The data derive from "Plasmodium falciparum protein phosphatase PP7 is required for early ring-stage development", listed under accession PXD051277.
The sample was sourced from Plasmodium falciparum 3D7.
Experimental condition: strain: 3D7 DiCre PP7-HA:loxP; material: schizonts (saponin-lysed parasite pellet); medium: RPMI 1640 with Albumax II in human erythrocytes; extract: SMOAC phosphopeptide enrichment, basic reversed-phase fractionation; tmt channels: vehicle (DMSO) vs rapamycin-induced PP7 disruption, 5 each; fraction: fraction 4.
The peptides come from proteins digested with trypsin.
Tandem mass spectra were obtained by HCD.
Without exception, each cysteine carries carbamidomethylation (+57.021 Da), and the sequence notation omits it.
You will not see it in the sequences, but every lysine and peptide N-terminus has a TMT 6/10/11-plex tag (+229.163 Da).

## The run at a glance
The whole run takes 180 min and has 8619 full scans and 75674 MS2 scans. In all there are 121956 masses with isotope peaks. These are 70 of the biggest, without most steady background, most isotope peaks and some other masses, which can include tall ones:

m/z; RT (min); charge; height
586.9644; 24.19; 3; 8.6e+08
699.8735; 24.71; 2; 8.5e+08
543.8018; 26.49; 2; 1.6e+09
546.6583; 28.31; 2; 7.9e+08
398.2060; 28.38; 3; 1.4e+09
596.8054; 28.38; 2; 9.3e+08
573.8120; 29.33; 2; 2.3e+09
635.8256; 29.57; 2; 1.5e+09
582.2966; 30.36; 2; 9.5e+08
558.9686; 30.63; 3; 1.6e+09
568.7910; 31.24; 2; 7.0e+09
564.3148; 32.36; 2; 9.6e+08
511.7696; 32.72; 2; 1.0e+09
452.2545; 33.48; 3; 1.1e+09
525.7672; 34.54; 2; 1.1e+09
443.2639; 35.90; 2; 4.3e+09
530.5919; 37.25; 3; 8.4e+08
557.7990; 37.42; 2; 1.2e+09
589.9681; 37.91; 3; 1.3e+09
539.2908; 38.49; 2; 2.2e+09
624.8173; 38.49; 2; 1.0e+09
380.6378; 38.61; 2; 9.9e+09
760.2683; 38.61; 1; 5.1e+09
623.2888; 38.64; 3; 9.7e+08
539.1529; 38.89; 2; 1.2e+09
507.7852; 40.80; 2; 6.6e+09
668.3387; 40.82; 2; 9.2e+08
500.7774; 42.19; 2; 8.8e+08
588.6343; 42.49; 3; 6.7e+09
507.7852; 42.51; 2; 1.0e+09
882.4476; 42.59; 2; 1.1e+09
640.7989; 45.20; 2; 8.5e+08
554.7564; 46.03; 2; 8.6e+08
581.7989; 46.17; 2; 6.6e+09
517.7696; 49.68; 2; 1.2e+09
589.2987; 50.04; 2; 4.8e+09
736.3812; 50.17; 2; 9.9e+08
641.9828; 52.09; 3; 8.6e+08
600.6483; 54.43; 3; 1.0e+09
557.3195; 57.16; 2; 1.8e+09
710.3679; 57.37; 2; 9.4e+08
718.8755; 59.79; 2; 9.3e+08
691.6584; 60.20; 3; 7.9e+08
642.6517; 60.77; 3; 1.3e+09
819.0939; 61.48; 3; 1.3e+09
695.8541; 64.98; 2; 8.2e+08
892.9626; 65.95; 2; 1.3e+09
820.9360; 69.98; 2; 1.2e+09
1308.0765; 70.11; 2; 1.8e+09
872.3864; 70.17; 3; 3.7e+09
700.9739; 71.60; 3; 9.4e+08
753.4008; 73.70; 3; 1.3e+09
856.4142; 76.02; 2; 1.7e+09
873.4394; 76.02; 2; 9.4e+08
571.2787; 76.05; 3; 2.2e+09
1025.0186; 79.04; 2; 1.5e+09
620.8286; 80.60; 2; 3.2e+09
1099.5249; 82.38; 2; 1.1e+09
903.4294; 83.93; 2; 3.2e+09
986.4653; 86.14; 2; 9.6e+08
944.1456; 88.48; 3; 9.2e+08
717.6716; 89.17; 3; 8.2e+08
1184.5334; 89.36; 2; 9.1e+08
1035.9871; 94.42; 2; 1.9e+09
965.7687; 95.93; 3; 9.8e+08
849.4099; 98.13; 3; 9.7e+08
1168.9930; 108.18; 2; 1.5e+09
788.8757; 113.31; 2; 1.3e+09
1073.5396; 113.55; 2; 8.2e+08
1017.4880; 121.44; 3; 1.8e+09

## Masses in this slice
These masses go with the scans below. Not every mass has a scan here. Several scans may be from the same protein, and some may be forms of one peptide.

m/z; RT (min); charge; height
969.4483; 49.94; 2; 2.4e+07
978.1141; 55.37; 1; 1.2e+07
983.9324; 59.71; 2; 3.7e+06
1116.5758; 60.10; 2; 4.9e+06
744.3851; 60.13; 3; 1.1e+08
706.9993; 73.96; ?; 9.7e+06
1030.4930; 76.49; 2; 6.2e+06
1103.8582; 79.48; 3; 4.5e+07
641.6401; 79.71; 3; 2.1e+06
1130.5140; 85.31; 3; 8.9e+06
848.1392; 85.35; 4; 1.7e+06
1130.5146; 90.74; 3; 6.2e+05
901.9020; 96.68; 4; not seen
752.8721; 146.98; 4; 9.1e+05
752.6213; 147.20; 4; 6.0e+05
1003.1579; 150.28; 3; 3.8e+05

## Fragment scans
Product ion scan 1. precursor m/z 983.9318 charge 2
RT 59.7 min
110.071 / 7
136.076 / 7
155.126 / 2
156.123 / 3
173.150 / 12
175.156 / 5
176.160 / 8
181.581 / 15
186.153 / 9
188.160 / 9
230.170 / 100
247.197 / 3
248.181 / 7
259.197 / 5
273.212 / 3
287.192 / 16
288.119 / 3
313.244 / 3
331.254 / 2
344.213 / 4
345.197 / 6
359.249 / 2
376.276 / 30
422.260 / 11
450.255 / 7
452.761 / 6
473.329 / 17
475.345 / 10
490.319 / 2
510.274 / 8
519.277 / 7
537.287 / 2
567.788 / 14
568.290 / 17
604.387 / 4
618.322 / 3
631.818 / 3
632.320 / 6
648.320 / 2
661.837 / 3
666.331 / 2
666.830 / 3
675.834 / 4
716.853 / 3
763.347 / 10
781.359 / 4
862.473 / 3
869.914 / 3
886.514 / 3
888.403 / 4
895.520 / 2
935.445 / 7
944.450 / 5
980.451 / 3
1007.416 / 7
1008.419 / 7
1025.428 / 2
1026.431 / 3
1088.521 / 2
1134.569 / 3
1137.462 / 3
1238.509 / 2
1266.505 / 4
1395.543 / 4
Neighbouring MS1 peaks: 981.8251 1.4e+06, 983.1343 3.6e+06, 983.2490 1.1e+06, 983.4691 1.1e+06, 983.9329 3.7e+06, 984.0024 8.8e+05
Rank 1: GYS(+79.97)EDEDEEEVK [99%]
From: Peptidyl-prolyl cis-trans isomerase (PF3D7_0528700, Q8I3I0)
Ions assigned:
136.076,Imm-Y
230.170,tag ion
259.197,a1
287.192,b1
359.249,y1-NH3
376.276,y1
422.260,a2
450.255,b2
475.345,y2
519.277,b3-H3PO4
604.387,y3
648.320,b4-H3PO4
763.347,b5-H3PO4
862.473,y5
1007.416,b7-H3PO4
1008.419,b7-H3PO4+i

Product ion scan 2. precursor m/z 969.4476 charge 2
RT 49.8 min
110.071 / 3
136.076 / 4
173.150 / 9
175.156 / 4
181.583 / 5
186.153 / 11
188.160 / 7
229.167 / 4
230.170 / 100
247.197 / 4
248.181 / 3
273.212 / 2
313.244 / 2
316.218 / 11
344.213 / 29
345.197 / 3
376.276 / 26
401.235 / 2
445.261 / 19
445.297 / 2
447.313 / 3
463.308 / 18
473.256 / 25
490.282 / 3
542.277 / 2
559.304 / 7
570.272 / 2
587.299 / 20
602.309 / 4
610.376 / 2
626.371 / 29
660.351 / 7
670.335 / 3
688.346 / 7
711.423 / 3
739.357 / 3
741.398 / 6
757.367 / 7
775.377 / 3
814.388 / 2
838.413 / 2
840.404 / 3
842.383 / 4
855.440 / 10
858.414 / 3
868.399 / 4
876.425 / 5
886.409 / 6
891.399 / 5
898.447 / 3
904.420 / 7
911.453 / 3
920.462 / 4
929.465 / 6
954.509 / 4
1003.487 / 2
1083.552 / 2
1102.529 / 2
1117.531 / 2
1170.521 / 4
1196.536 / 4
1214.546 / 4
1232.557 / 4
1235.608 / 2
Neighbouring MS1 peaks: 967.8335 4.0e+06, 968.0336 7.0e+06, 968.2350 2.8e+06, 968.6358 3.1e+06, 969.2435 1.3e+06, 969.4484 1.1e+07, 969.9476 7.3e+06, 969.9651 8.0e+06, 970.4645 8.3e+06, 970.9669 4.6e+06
Rank 1: NENTS(+79.97)EVNDYSK [98%]
From: CUGBP Elav-like family member 1 (PF3D7_1359400, Q8IDB7)
Ions assigned:
136.076,Imm-Y
230.170,tag ion
316.218,a1
344.213,b1
376.276,y1
445.261,a2
445.297,y2-H2O
463.308,y2
473.256,b2
542.277,y7²⁺
559.304,a3
570.272,b3-NH3
587.299,b3
626.371,y3
660.351,a4
670.335,b4-H2O
688.346,b4
741.398,y4
757.367,b5-H3PO4
838.413,y5-NH3
855.440,y5
886.409,b6-H3PO4
920.462,precursor-H3PO4²⁺
954.509,y6
1083.552,y7
1214.546,b9-H3PO4

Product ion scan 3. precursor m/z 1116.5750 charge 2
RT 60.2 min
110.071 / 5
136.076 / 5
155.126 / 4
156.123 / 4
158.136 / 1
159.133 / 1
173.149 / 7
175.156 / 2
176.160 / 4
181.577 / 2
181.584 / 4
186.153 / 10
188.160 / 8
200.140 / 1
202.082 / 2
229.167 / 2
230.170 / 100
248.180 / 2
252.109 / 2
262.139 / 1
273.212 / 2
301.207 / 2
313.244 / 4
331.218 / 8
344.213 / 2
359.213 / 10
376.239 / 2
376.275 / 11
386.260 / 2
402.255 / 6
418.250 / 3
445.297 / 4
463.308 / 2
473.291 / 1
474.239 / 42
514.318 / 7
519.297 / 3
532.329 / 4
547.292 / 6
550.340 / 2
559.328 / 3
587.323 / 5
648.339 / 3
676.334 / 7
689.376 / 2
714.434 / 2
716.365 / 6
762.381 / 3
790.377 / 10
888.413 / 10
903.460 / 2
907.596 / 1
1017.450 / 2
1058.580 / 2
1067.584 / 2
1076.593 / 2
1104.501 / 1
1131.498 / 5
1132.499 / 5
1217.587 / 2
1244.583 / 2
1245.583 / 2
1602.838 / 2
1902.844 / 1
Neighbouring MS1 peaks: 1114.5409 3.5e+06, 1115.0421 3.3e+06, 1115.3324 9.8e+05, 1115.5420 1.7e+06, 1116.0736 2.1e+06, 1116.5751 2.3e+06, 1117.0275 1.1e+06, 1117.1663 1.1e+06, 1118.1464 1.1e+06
Rank 1: EDIEGDENLKS(+79.97)SK isolated at M+1 [75%]; else EDIEGDENLKSS(+79.97)K isolated at M+1 [20%]
From: CUGBP Elav-like family member 1 (PF3D7_1359400, Q8IDB7)
Ions assigned, taking the likeliest candidate:
230.170,tag ion
331.218,a1
359.213,b1
376.275,y1
445.297,y2-H2O
463.308,y2
474.239,b2
532.329,y3-H3PO4
559.328,a3
587.323,b3
714.434,ENLK internal
716.365,b4
888.413,b6
1017.450,b7
1131.498,b8
1132.499,b8+i
1244.583,b9
1245.583,b9+i

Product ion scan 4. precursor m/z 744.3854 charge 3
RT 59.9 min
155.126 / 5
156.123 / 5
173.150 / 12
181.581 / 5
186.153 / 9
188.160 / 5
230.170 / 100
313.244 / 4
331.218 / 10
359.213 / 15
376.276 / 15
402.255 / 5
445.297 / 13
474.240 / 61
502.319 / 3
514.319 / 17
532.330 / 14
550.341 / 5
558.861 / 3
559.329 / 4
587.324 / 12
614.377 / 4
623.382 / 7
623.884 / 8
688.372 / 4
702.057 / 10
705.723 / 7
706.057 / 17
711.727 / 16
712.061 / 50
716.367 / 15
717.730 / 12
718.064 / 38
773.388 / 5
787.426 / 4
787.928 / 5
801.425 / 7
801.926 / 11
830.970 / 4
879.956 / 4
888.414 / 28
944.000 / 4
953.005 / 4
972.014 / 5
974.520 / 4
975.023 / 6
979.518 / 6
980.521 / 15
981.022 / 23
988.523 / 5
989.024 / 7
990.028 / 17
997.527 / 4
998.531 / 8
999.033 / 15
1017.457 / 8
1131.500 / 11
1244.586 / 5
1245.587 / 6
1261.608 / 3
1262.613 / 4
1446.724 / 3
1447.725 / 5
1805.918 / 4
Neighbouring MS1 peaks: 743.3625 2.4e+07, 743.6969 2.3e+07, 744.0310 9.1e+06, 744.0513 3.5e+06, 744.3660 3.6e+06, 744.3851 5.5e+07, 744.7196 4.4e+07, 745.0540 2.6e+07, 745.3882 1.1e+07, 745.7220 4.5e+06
Rank 1: EDIEGDENLKSS(+79.97)K [80%]; else EDIEGDENLKS(+79.97)SK [20%]
From: CUGBP Elav-like family member 1 (PF3D7_1359400, Q8IDB7)
Ions assigned, taking the likeliest candidate:
230.170,tag ion
331.218,a1
359.213,b1
376.276,y1
445.297,y2-H3PO4
474.240,b2
532.330,y3-H3PO4
558.861,y6-H3PO4²⁺
559.329,a3
587.324,b3
623.382,y7-H3PO4²⁺
623.884,y7-H3PO4²⁺+i
688.372,a4
711.727,precursor-H3PO4³⁺
716.367,b4
773.388,b5
801.425,b10²⁺
801.926,b10²⁺+i
888.414,b6
1017.457,b7
1131.500,b8
1244.586,b9
1245.587,b9+i

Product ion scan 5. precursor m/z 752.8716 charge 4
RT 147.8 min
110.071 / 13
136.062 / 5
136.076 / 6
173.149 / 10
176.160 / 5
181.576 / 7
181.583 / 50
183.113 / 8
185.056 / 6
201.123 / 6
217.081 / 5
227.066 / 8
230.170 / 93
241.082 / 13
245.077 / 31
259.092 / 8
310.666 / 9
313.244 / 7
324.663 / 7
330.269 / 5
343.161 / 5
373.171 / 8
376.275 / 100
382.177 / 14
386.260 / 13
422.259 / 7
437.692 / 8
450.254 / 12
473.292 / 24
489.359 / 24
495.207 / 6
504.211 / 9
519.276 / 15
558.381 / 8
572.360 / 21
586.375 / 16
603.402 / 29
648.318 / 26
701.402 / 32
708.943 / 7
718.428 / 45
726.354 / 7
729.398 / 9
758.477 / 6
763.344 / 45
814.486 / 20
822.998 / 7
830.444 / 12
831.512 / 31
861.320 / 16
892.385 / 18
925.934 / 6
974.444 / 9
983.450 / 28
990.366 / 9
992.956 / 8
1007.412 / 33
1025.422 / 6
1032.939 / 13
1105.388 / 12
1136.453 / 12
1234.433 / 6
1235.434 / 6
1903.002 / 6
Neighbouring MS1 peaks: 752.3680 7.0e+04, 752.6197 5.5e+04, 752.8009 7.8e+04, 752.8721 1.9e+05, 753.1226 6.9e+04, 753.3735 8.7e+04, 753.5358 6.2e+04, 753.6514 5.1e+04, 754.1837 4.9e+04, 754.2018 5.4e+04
Rank 1: GYS(+79.97)EDEDEEEVKDIIDNLK isolated at M+1 [99%]
From: Peptidyl-prolyl cis-trans isomerase (PF3D7_0528700, Q8I3I0)
Ions assigned:
136.076,Imm-Y
217.081,ED-CO internal
227.066,ED-H2O internal
230.170,tag ion
241.082,EE-H2O internal
245.077,ED internal
259.092,EE internal
343.161,IDN internal
376.275,y1
422.259,a2
450.254,b2
473.292,KD internal
489.359,y2
519.276,b3-H3PO4
572.360,VKD internal
586.375,y3-NH3
603.402,y3
648.318,b4-H3PO4
701.402,y4-NH3
708.943,y8²⁺
718.428,y4
758.477,y9²⁺
763.344,b5-H3PO4
814.486,y5-NH3
822.998,y10²⁺
831.512,y5
861.320,b5
892.385,b6-H3PO4
925.934,b12-H3PO4²⁺
983.450,b13-H3PO4²⁺
990.366,b6
1007.412,b7-H3PO4
1105.388,b7
1136.453,b8-H3PO4
1234.433,b8
1235.434,b8+i

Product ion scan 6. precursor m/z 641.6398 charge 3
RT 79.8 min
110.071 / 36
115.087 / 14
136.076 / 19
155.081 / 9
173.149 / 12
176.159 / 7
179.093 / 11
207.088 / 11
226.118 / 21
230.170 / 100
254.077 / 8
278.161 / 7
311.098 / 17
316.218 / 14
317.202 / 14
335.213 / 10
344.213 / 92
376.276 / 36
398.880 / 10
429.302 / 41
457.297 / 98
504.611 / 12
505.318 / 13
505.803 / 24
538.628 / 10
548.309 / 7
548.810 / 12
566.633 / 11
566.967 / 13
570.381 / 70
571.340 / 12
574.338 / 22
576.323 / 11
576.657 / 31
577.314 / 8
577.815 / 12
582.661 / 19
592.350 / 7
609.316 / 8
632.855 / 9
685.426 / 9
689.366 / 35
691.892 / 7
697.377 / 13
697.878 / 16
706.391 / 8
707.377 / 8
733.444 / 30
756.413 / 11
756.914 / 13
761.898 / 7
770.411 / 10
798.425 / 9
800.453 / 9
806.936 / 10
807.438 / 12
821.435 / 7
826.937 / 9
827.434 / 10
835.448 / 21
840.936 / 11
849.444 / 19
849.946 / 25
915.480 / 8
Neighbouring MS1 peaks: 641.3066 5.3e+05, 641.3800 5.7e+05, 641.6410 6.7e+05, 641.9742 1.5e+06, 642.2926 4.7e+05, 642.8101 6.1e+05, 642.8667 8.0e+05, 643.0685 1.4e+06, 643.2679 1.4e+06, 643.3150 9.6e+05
Rank 1: NILYVS(+79.97)HDS(+79.97)EK [90%]
From: Uncharacterized protein (PF3D7_1328200, A0A5K1K982)
Ions assigned:
110.071,Imm-H
136.076,Imm-Y
230.170,tag ion
316.218,a1
344.213,b1
376.276,y1
429.302,a2
457.297,b2
505.318,y2
570.381,b3
574.338,y3-H3PO4
577.314,b8-H3PO4²⁺
689.366,y4-H3PO4
733.444,b4

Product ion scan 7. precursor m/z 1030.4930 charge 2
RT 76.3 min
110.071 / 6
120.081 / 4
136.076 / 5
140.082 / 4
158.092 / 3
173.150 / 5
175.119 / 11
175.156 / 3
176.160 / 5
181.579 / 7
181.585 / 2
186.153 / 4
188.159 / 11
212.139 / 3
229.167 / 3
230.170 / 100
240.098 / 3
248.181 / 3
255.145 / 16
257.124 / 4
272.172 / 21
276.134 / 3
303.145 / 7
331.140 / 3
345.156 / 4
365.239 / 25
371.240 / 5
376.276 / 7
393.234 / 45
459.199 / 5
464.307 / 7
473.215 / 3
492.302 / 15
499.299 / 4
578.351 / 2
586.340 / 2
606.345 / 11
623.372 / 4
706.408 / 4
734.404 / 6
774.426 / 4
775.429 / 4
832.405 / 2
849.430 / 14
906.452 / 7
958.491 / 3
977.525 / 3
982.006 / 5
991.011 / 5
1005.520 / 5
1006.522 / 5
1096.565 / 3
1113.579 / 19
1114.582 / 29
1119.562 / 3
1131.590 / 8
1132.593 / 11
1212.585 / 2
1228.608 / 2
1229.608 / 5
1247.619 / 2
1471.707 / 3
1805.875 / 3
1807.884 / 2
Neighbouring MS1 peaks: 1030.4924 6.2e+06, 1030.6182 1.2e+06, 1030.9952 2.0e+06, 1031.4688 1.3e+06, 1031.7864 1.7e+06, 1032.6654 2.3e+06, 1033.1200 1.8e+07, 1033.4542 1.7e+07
Rank 1: YVNQN(+0.98)GVNS(+79.97)FQQVPR [90%]
From: CUGBP Elav-like family member 1 (PF3D7_1359400, Q8IDB7)
Ions assigned:
120.081,Imm-F
136.076,Imm-Y
158.092,y1-NH3
175.119,y1
230.170,tag ion
255.145,y2-NH3
257.124,QQ internal
272.172,y2
276.134,FQ internal
365.239,a1
371.240,y3
393.234,b1
464.307,a2
492.302,b2
499.299,y4
578.351,a3
606.345,b3
706.408,a4
734.404,b4
774.426,y6
832.405,b5-NH3
849.430,b5
906.452,b6
977.525,a7
1005.520,b7
1006.522,b7+i
1113.579,y10-H3PO4
1119.562,b8
1228.608,y11-H3PO4

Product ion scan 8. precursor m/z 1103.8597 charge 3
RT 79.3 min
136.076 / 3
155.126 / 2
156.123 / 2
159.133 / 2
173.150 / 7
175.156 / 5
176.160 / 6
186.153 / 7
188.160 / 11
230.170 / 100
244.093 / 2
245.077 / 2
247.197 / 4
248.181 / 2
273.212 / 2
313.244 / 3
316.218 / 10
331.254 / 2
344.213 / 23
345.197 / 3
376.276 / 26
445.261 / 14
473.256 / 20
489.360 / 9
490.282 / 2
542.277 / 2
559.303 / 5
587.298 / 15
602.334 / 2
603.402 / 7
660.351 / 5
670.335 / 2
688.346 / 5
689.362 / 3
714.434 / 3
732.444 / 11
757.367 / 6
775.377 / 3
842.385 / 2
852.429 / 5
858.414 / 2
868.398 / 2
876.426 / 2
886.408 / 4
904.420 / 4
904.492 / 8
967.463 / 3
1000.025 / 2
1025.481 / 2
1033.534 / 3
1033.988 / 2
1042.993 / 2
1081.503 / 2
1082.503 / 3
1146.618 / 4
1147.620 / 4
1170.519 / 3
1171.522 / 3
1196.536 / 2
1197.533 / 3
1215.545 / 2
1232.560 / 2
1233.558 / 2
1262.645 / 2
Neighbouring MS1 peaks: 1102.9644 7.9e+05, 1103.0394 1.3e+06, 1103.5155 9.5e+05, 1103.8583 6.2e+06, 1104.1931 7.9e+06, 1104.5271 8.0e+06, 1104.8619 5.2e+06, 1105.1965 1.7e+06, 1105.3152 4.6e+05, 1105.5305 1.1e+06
Relative to scan 2, this peptide measures about 1371.68 Da heavier. The peaks in common include that scan's b1, b2, b3, b4 and y1.
Rank 1: NENTSEVNDY(+79.97)SKEDIEGDENLK [55%]; else NENTSEVNDYS(+79.97)KEDIEGDENLK [45%]
From: CUGBP Elav-like family member 1 (PF3D7_1359400, Q8IDB7)
Ions assigned, taking the likeliest candidate:
136.076,Imm-Y
230.170,tag ion
244.093,EN internal
245.077,ED internal
316.218,a1
344.213,b1
376.276,y1
445.261,a2
473.256,b2
489.360,y2
559.303,a3
587.298,b3
602.334,KED internal
603.402,y3
660.351,a4
670.335,b4-H2O
688.346,b4
689.362,SKED internal
714.434,y4-H2O
732.444,y4
757.367,b5-H2O
775.377,b5
876.426,a6
886.408,b6-H2O
904.420,b6
904.492,y6
1033.534,y7
1146.618,y8
1147.620,y8+i
1232.560,b9
1233.558,b9+i

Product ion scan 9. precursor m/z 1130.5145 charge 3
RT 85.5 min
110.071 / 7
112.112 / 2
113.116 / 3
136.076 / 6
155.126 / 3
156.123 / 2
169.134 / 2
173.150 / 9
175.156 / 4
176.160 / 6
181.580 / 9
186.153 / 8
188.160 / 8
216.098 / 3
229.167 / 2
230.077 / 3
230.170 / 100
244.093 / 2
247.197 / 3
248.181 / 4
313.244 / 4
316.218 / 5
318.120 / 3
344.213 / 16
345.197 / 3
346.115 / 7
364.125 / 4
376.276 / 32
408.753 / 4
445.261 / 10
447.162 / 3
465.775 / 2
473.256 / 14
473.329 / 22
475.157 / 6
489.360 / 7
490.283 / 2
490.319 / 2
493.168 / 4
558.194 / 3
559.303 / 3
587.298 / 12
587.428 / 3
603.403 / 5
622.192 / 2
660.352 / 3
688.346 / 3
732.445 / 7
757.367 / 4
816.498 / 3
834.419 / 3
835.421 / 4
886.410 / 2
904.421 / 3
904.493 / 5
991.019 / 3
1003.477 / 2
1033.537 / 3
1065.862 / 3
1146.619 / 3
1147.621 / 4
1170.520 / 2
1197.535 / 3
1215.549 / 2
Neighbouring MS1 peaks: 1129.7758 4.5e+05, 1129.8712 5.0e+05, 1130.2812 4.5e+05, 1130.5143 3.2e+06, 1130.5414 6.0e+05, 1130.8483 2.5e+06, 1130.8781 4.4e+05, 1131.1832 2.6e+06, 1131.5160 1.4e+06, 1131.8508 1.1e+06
Relative to scan 2, this peptide measures about 1451.64 Da heavier. The peaks in common include that scan's b1, b2, b3, b4 and y1.
Rank 1: NENTSEVNDY(+79.97)S(+79.97)KEDIEGDENLK [95%]
From: CUGBP Elav-like family member 1 (PF3D7_1359400, Q8IDB7)
Ions assigned:
136.076,Imm-Y
230.170,tag ion
316.218,a1
344.213,b1
376.276,y1
445.261,a2
473.256,b2
489.360,y2
559.303,a3
587.298,b3
603.403,y3
660.352,a4
688.346,b4
732.445,y4
757.367,b5-H2O
886.410,b6-H2O
904.421,b6
904.493,y6
1033.537,y7
1146.619,y8
1147.621,y8+i

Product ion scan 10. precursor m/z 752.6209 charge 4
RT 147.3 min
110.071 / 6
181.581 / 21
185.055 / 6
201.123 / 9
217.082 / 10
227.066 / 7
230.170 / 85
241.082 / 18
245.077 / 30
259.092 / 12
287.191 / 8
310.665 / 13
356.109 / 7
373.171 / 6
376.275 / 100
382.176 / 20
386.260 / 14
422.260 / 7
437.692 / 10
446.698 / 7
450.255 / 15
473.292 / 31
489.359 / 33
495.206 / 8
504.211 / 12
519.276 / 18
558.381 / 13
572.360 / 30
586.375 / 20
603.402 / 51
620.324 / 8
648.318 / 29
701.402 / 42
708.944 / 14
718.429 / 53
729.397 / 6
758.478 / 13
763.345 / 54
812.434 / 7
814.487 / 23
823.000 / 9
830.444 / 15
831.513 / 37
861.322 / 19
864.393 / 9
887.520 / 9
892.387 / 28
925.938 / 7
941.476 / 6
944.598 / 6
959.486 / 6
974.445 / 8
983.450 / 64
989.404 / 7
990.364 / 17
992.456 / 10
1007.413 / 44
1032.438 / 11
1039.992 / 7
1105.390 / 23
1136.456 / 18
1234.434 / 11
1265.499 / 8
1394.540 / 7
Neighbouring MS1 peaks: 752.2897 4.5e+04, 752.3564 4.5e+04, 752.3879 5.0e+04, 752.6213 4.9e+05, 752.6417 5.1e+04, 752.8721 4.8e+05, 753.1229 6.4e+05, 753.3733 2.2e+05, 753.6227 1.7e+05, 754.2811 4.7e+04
Relative to scan 1, this peptide measures about 1040.61 Da heavier. Shared peaks include scan 1's b1, b2 and y1.
Rank 1: GYS(+79.97)EDEDEEEVKDIIDNLK [99%]
From: Peptidyl-prolyl cis-trans isomerase (PF3D7_0528700, Q8I3I0)
Ions assigned:
217.082,ED-CO internal
227.066,ED-H2O internal
230.170,tag ion
241.082,EE-H2O internal
245.077,ED internal
259.092,EE internal
287.191,b1
376.275,y1
422.260,a2
450.255,b2
473.292,KD internal
489.359,y2
519.276,b3-H3PO4
572.360,VKD internal
586.375,y3-NH3
603.402,y3
648.318,b4-H3PO4
701.402,y4-NH3
708.944,y8²⁺
718.429,y4
758.478,y9²⁺
763.345,b5-H3PO4
814.487,y5-NH3
823.000,y10²⁺
831.513,y5
861.322,b5
887.520,y11²⁺
892.387,b6-H3PO4
925.938,b12-H3PO4²⁺
944.598,y6
983.450,b13-H3PO4²⁺
990.364,b6
1007.413,b7-H3PO4
1032.438,b13²⁺
1039.992,b14-H3PO4²⁺
1105.390,b7
1136.456,b8-H3PO4
1234.434,b8
1265.499,b9-H3PO4
1394.540,b10-H3PO4

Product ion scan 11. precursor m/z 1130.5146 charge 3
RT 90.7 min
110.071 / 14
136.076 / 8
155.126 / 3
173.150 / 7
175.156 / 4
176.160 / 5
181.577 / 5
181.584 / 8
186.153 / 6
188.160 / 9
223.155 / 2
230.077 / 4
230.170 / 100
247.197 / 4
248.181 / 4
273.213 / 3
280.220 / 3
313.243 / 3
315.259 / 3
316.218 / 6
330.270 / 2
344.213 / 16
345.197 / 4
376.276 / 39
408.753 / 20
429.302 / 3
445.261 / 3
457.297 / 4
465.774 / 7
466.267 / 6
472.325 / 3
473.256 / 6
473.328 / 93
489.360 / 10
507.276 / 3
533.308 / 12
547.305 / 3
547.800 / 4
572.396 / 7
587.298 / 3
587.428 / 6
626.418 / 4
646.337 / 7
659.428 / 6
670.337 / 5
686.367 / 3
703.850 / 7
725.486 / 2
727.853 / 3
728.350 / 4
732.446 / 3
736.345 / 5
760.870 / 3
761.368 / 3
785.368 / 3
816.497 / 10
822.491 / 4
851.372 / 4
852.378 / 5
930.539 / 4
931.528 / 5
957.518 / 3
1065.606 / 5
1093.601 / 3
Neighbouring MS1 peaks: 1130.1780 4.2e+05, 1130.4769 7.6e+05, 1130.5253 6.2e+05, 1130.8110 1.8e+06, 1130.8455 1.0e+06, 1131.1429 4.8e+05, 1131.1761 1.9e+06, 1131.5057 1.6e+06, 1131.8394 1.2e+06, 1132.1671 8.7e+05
Rank 1: NENT(+79.97)S(+79.97)EVNDYSKEDIEGDENLK [40%]; else NENT(+79.97)SEVNDYS(+79.97)KEDIEGDENLK [15%]; else NENT(+79.97)SEVNDY(+79.97)SKEDIEGDENLK [10%]; else NENTS(+79.97)EVNDYS(+79.97)KEDIEGDENLK [10%]
From: CUGBP Elav-like family member 1 (PF3D7_1359400, Q8IDB7), if the peptide is right
Ions assigned, taking the likeliest candidate:
136.076,Imm-Y
230.170,tag ion
316.218,a1
344.213,b1
376.276,y1
445.261,a2
473.256,b2
489.360,y2
587.298,b3
670.337,b4-H3PO4
732.446,y4

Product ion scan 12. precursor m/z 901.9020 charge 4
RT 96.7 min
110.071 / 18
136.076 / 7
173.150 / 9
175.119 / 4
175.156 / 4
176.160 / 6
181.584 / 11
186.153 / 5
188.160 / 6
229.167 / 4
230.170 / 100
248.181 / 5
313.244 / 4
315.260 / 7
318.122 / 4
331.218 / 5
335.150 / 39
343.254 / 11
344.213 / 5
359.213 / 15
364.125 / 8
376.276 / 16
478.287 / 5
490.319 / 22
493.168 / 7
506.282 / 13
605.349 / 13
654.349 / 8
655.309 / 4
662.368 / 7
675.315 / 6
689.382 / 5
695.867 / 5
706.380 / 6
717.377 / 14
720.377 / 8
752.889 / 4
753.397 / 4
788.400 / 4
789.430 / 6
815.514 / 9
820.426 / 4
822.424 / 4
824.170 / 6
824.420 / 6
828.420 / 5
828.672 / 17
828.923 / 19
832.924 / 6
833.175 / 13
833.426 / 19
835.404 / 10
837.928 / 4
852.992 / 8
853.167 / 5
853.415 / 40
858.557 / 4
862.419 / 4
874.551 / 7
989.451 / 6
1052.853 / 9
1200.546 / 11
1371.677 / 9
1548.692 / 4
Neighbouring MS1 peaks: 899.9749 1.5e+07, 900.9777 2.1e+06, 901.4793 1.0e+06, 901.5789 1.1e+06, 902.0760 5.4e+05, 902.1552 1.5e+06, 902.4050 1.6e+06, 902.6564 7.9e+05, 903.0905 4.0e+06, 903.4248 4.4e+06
Rank 1: IFDDDKDT(+79.97)NYS(+79.97)S(+79.97)EENNKGDNK [40%]; else IFDDDKDT(+79.97)NY(+79.97)SS(+79.97)EENNKGDNK [30%]; else IFDDDKDT(+79.97)NY(+79.97)S(+79.97)SEENNKGDNK [25%]
From: Uncharacterized protein (PF3D7_1328200, A0A5K1K982)
Ions assigned, taking the likeliest candidate:
136.076,Imm-Y
230.170,tag ion
315.260,a1
343.254,b1
376.276,y1
490.319,b2
605.349,b3
654.349,b7²⁺
662.368,y4
695.867,b8-H3PO4²⁺
720.377,b4
752.889,b9-H3PO4²⁺
753.397,y9²⁺
835.404,b5

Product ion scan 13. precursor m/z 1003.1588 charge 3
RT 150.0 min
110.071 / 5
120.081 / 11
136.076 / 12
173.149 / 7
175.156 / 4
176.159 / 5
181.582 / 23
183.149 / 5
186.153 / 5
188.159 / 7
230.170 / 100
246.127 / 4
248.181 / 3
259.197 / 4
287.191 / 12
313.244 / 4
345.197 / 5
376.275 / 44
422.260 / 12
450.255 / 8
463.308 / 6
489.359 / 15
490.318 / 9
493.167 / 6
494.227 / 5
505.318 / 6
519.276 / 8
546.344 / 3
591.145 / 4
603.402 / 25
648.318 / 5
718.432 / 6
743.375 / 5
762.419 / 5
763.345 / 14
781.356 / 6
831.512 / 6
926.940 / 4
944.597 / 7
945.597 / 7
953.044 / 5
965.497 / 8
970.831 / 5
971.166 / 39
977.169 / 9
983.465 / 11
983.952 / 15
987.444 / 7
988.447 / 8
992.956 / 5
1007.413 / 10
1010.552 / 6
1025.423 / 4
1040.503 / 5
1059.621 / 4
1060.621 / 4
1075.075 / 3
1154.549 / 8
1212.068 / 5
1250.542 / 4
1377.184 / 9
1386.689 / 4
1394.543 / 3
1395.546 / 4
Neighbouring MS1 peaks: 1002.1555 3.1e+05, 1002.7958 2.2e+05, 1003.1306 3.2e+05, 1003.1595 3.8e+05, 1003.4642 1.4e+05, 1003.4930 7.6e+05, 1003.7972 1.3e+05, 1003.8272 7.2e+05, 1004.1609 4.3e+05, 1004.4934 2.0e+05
The same neutral mass as scan 10, at another charge, but 3 min later. The peaks in common include scan 10's b1, b2, y1, y2, y3, y4, y5 and y6.
Rank 1: GYS(+79.97)EDEDEEEVKDIIDNLK [99%]
From: Peptidyl-prolyl cis-trans isomerase (PF3D7_0528700, Q8I3I0)
Ions assigned:
136.076,Imm-Y
230.170,tag ion
259.197,a1
287.191,b1
376.275,y1
422.260,a2
450.255,b2
489.359,y2
519.276,b3-H3PO4
603.402,y3
648.318,b4-H3PO4
718.432,y4
763.345,b5-H3PO4
831.512,y5
944.597,y6
945.597,y6+i
1007.413,b7-H3PO4
1059.621,y7
1060.621,y7+i
1394.543,b10-H3PO4
1395.546,b10-H3PO4+i

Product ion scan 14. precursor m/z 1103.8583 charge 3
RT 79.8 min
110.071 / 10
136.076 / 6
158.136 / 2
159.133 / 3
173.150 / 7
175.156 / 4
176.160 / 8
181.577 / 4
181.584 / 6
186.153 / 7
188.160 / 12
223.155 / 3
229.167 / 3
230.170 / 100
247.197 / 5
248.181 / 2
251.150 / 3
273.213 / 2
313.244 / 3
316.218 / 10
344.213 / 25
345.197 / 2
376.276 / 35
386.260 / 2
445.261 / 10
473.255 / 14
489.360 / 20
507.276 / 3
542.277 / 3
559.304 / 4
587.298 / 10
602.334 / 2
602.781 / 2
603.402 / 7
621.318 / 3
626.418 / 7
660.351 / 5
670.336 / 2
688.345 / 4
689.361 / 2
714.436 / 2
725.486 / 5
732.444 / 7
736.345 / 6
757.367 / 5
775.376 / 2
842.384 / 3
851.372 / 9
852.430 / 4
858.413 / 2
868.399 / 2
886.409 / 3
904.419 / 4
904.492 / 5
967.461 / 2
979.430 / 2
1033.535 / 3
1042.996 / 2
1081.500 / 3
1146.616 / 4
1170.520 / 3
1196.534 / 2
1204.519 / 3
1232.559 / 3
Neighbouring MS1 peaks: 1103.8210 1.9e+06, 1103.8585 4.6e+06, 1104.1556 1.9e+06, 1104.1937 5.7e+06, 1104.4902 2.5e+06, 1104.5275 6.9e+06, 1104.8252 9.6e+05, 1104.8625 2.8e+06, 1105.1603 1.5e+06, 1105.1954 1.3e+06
Compared with scan 9, this peptide measures about 79.97 Da lighter. Recurring here: scan 9's b6, y1, y2, y3, y4, y6, y7 and y8.
Rank 1: NENTSEVNDY(+79.97)SKEDIEGDENLK [55%]; else NENTSEVNDYS(+79.97)KEDIEGDENLK [45%]
From: CUGBP Elav-like family member 1 (PF3D7_1359400, Q8IDB7)
Ions assigned, taking the likeliest candidate:
136.076,Imm-Y
230.170,tag ion
316.218,a1
344.213,b1
376.276,y1
445.261,a2
473.255,b2
489.360,y2
559.304,a3
587.298,b3
602.334,KED internal
603.402,y3
660.351,a4
670.336,b4-H2O
688.345,b4
714.436,y4-H2O
732.444,y4
757.367,b5-H2O
775.376,b5
886.409,b6-H2O
904.419,b6
904.492,y6
1033.535,y7
1146.616,y8
1232.559,b9

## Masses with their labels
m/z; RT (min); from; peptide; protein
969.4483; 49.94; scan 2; NENTS(+79.97)EVNDYSK; CUGBP Elav-like family member 1 (Q8IDB7)
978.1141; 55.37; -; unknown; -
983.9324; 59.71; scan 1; GYS(+79.97)EDEDEEEVK; Peptidyl-prolyl cis-trans isomerase (Q8I3I0)
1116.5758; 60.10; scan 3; EDIEGDENLKS(+79.97)SK isolated at M+1 (site uncertain); CUGBP Elav-like family member 1 (Q8IDB7)
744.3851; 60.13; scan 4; EDIEGDENLKSS(+79.97)K (site uncertain); CUGBP Elav-like family member 1 (Q8IDB7)
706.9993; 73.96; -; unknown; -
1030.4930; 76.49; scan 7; YVNQN(+0.98)GVNS(+79.97)FQQVPR; CUGBP Elav-like family member 1 (Q8IDB7)
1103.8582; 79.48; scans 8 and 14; NENTSEVNDY(+79.97)SKEDIEGDENLK (site uncertain); CUGBP Elav-like family member 1 (Q8IDB7)
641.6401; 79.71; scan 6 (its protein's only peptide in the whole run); NILYVS(+79.97)HDS(+79.97)EK; Uncharacterized protein (A0A5K1K982) (rests on one peptide)
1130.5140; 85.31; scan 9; NENTSEVNDY(+79.97)S(+79.97)KEDIEGDENLK; CUGBP Elav-like family member 1 (Q8IDB7)
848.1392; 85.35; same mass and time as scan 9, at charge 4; NENTSEVNDY(+79.97)S(+79.97)KEDIEGDENLK; CUGBP Elav-like family member 1 (Q8IDB7)
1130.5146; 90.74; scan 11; NENT(+79.97)S(+79.97)EVNDYSKEDIEGDENLK (only a guess); CUGBP Elav-like family member 1 (Q8IDB7), if the peptide is right
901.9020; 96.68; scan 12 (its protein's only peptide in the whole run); IFDDDKDT(+79.97)NYS(+79.97)S(+79.97)EENNKGDNK (site uncertain); Uncharacterized protein (A0A5K1K982) (rests on one peptide)
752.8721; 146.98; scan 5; GYS(+79.97)EDEDEEEVKDIIDNLK isolated at M+1; Peptidyl-prolyl cis-trans isomerase (Q8I3I0)
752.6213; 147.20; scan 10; GYS(+79.97)EDEDEEEVKDIIDNLK; Peptidyl-prolyl cis-trans isomerase (Q8I3I0)
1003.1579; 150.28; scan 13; GYS(+79.97)EDEDEEEVKDIIDNLK; Peptidyl-prolyl cis-trans isomerase (Q8I3I0)

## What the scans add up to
- Scans 1, 5, 10 and 13: 2 peptides of Peptidyl-prolyl cis-trans isomerase (PF3D7_0528700, Q8I3I0). These scans cover residues 7-25 of its 204 residues.
- Scans 2, 3, 4, 7, 8, 9 and 14: 4 peptides of CUGBP Elav-like family member 1 (PF3D7_1359400, Q8IDB7). These scans cover residues 26-50 and 455-469 of its 509 residues. Scan 11 may belong here too.
- Scans 6 and 12: 2 peptides of Uncharacterized protein (PF3D7_1328200, A0A5K1K982). These scans cover residues 1106-1126 and 1490-1500 of its 2668 residues.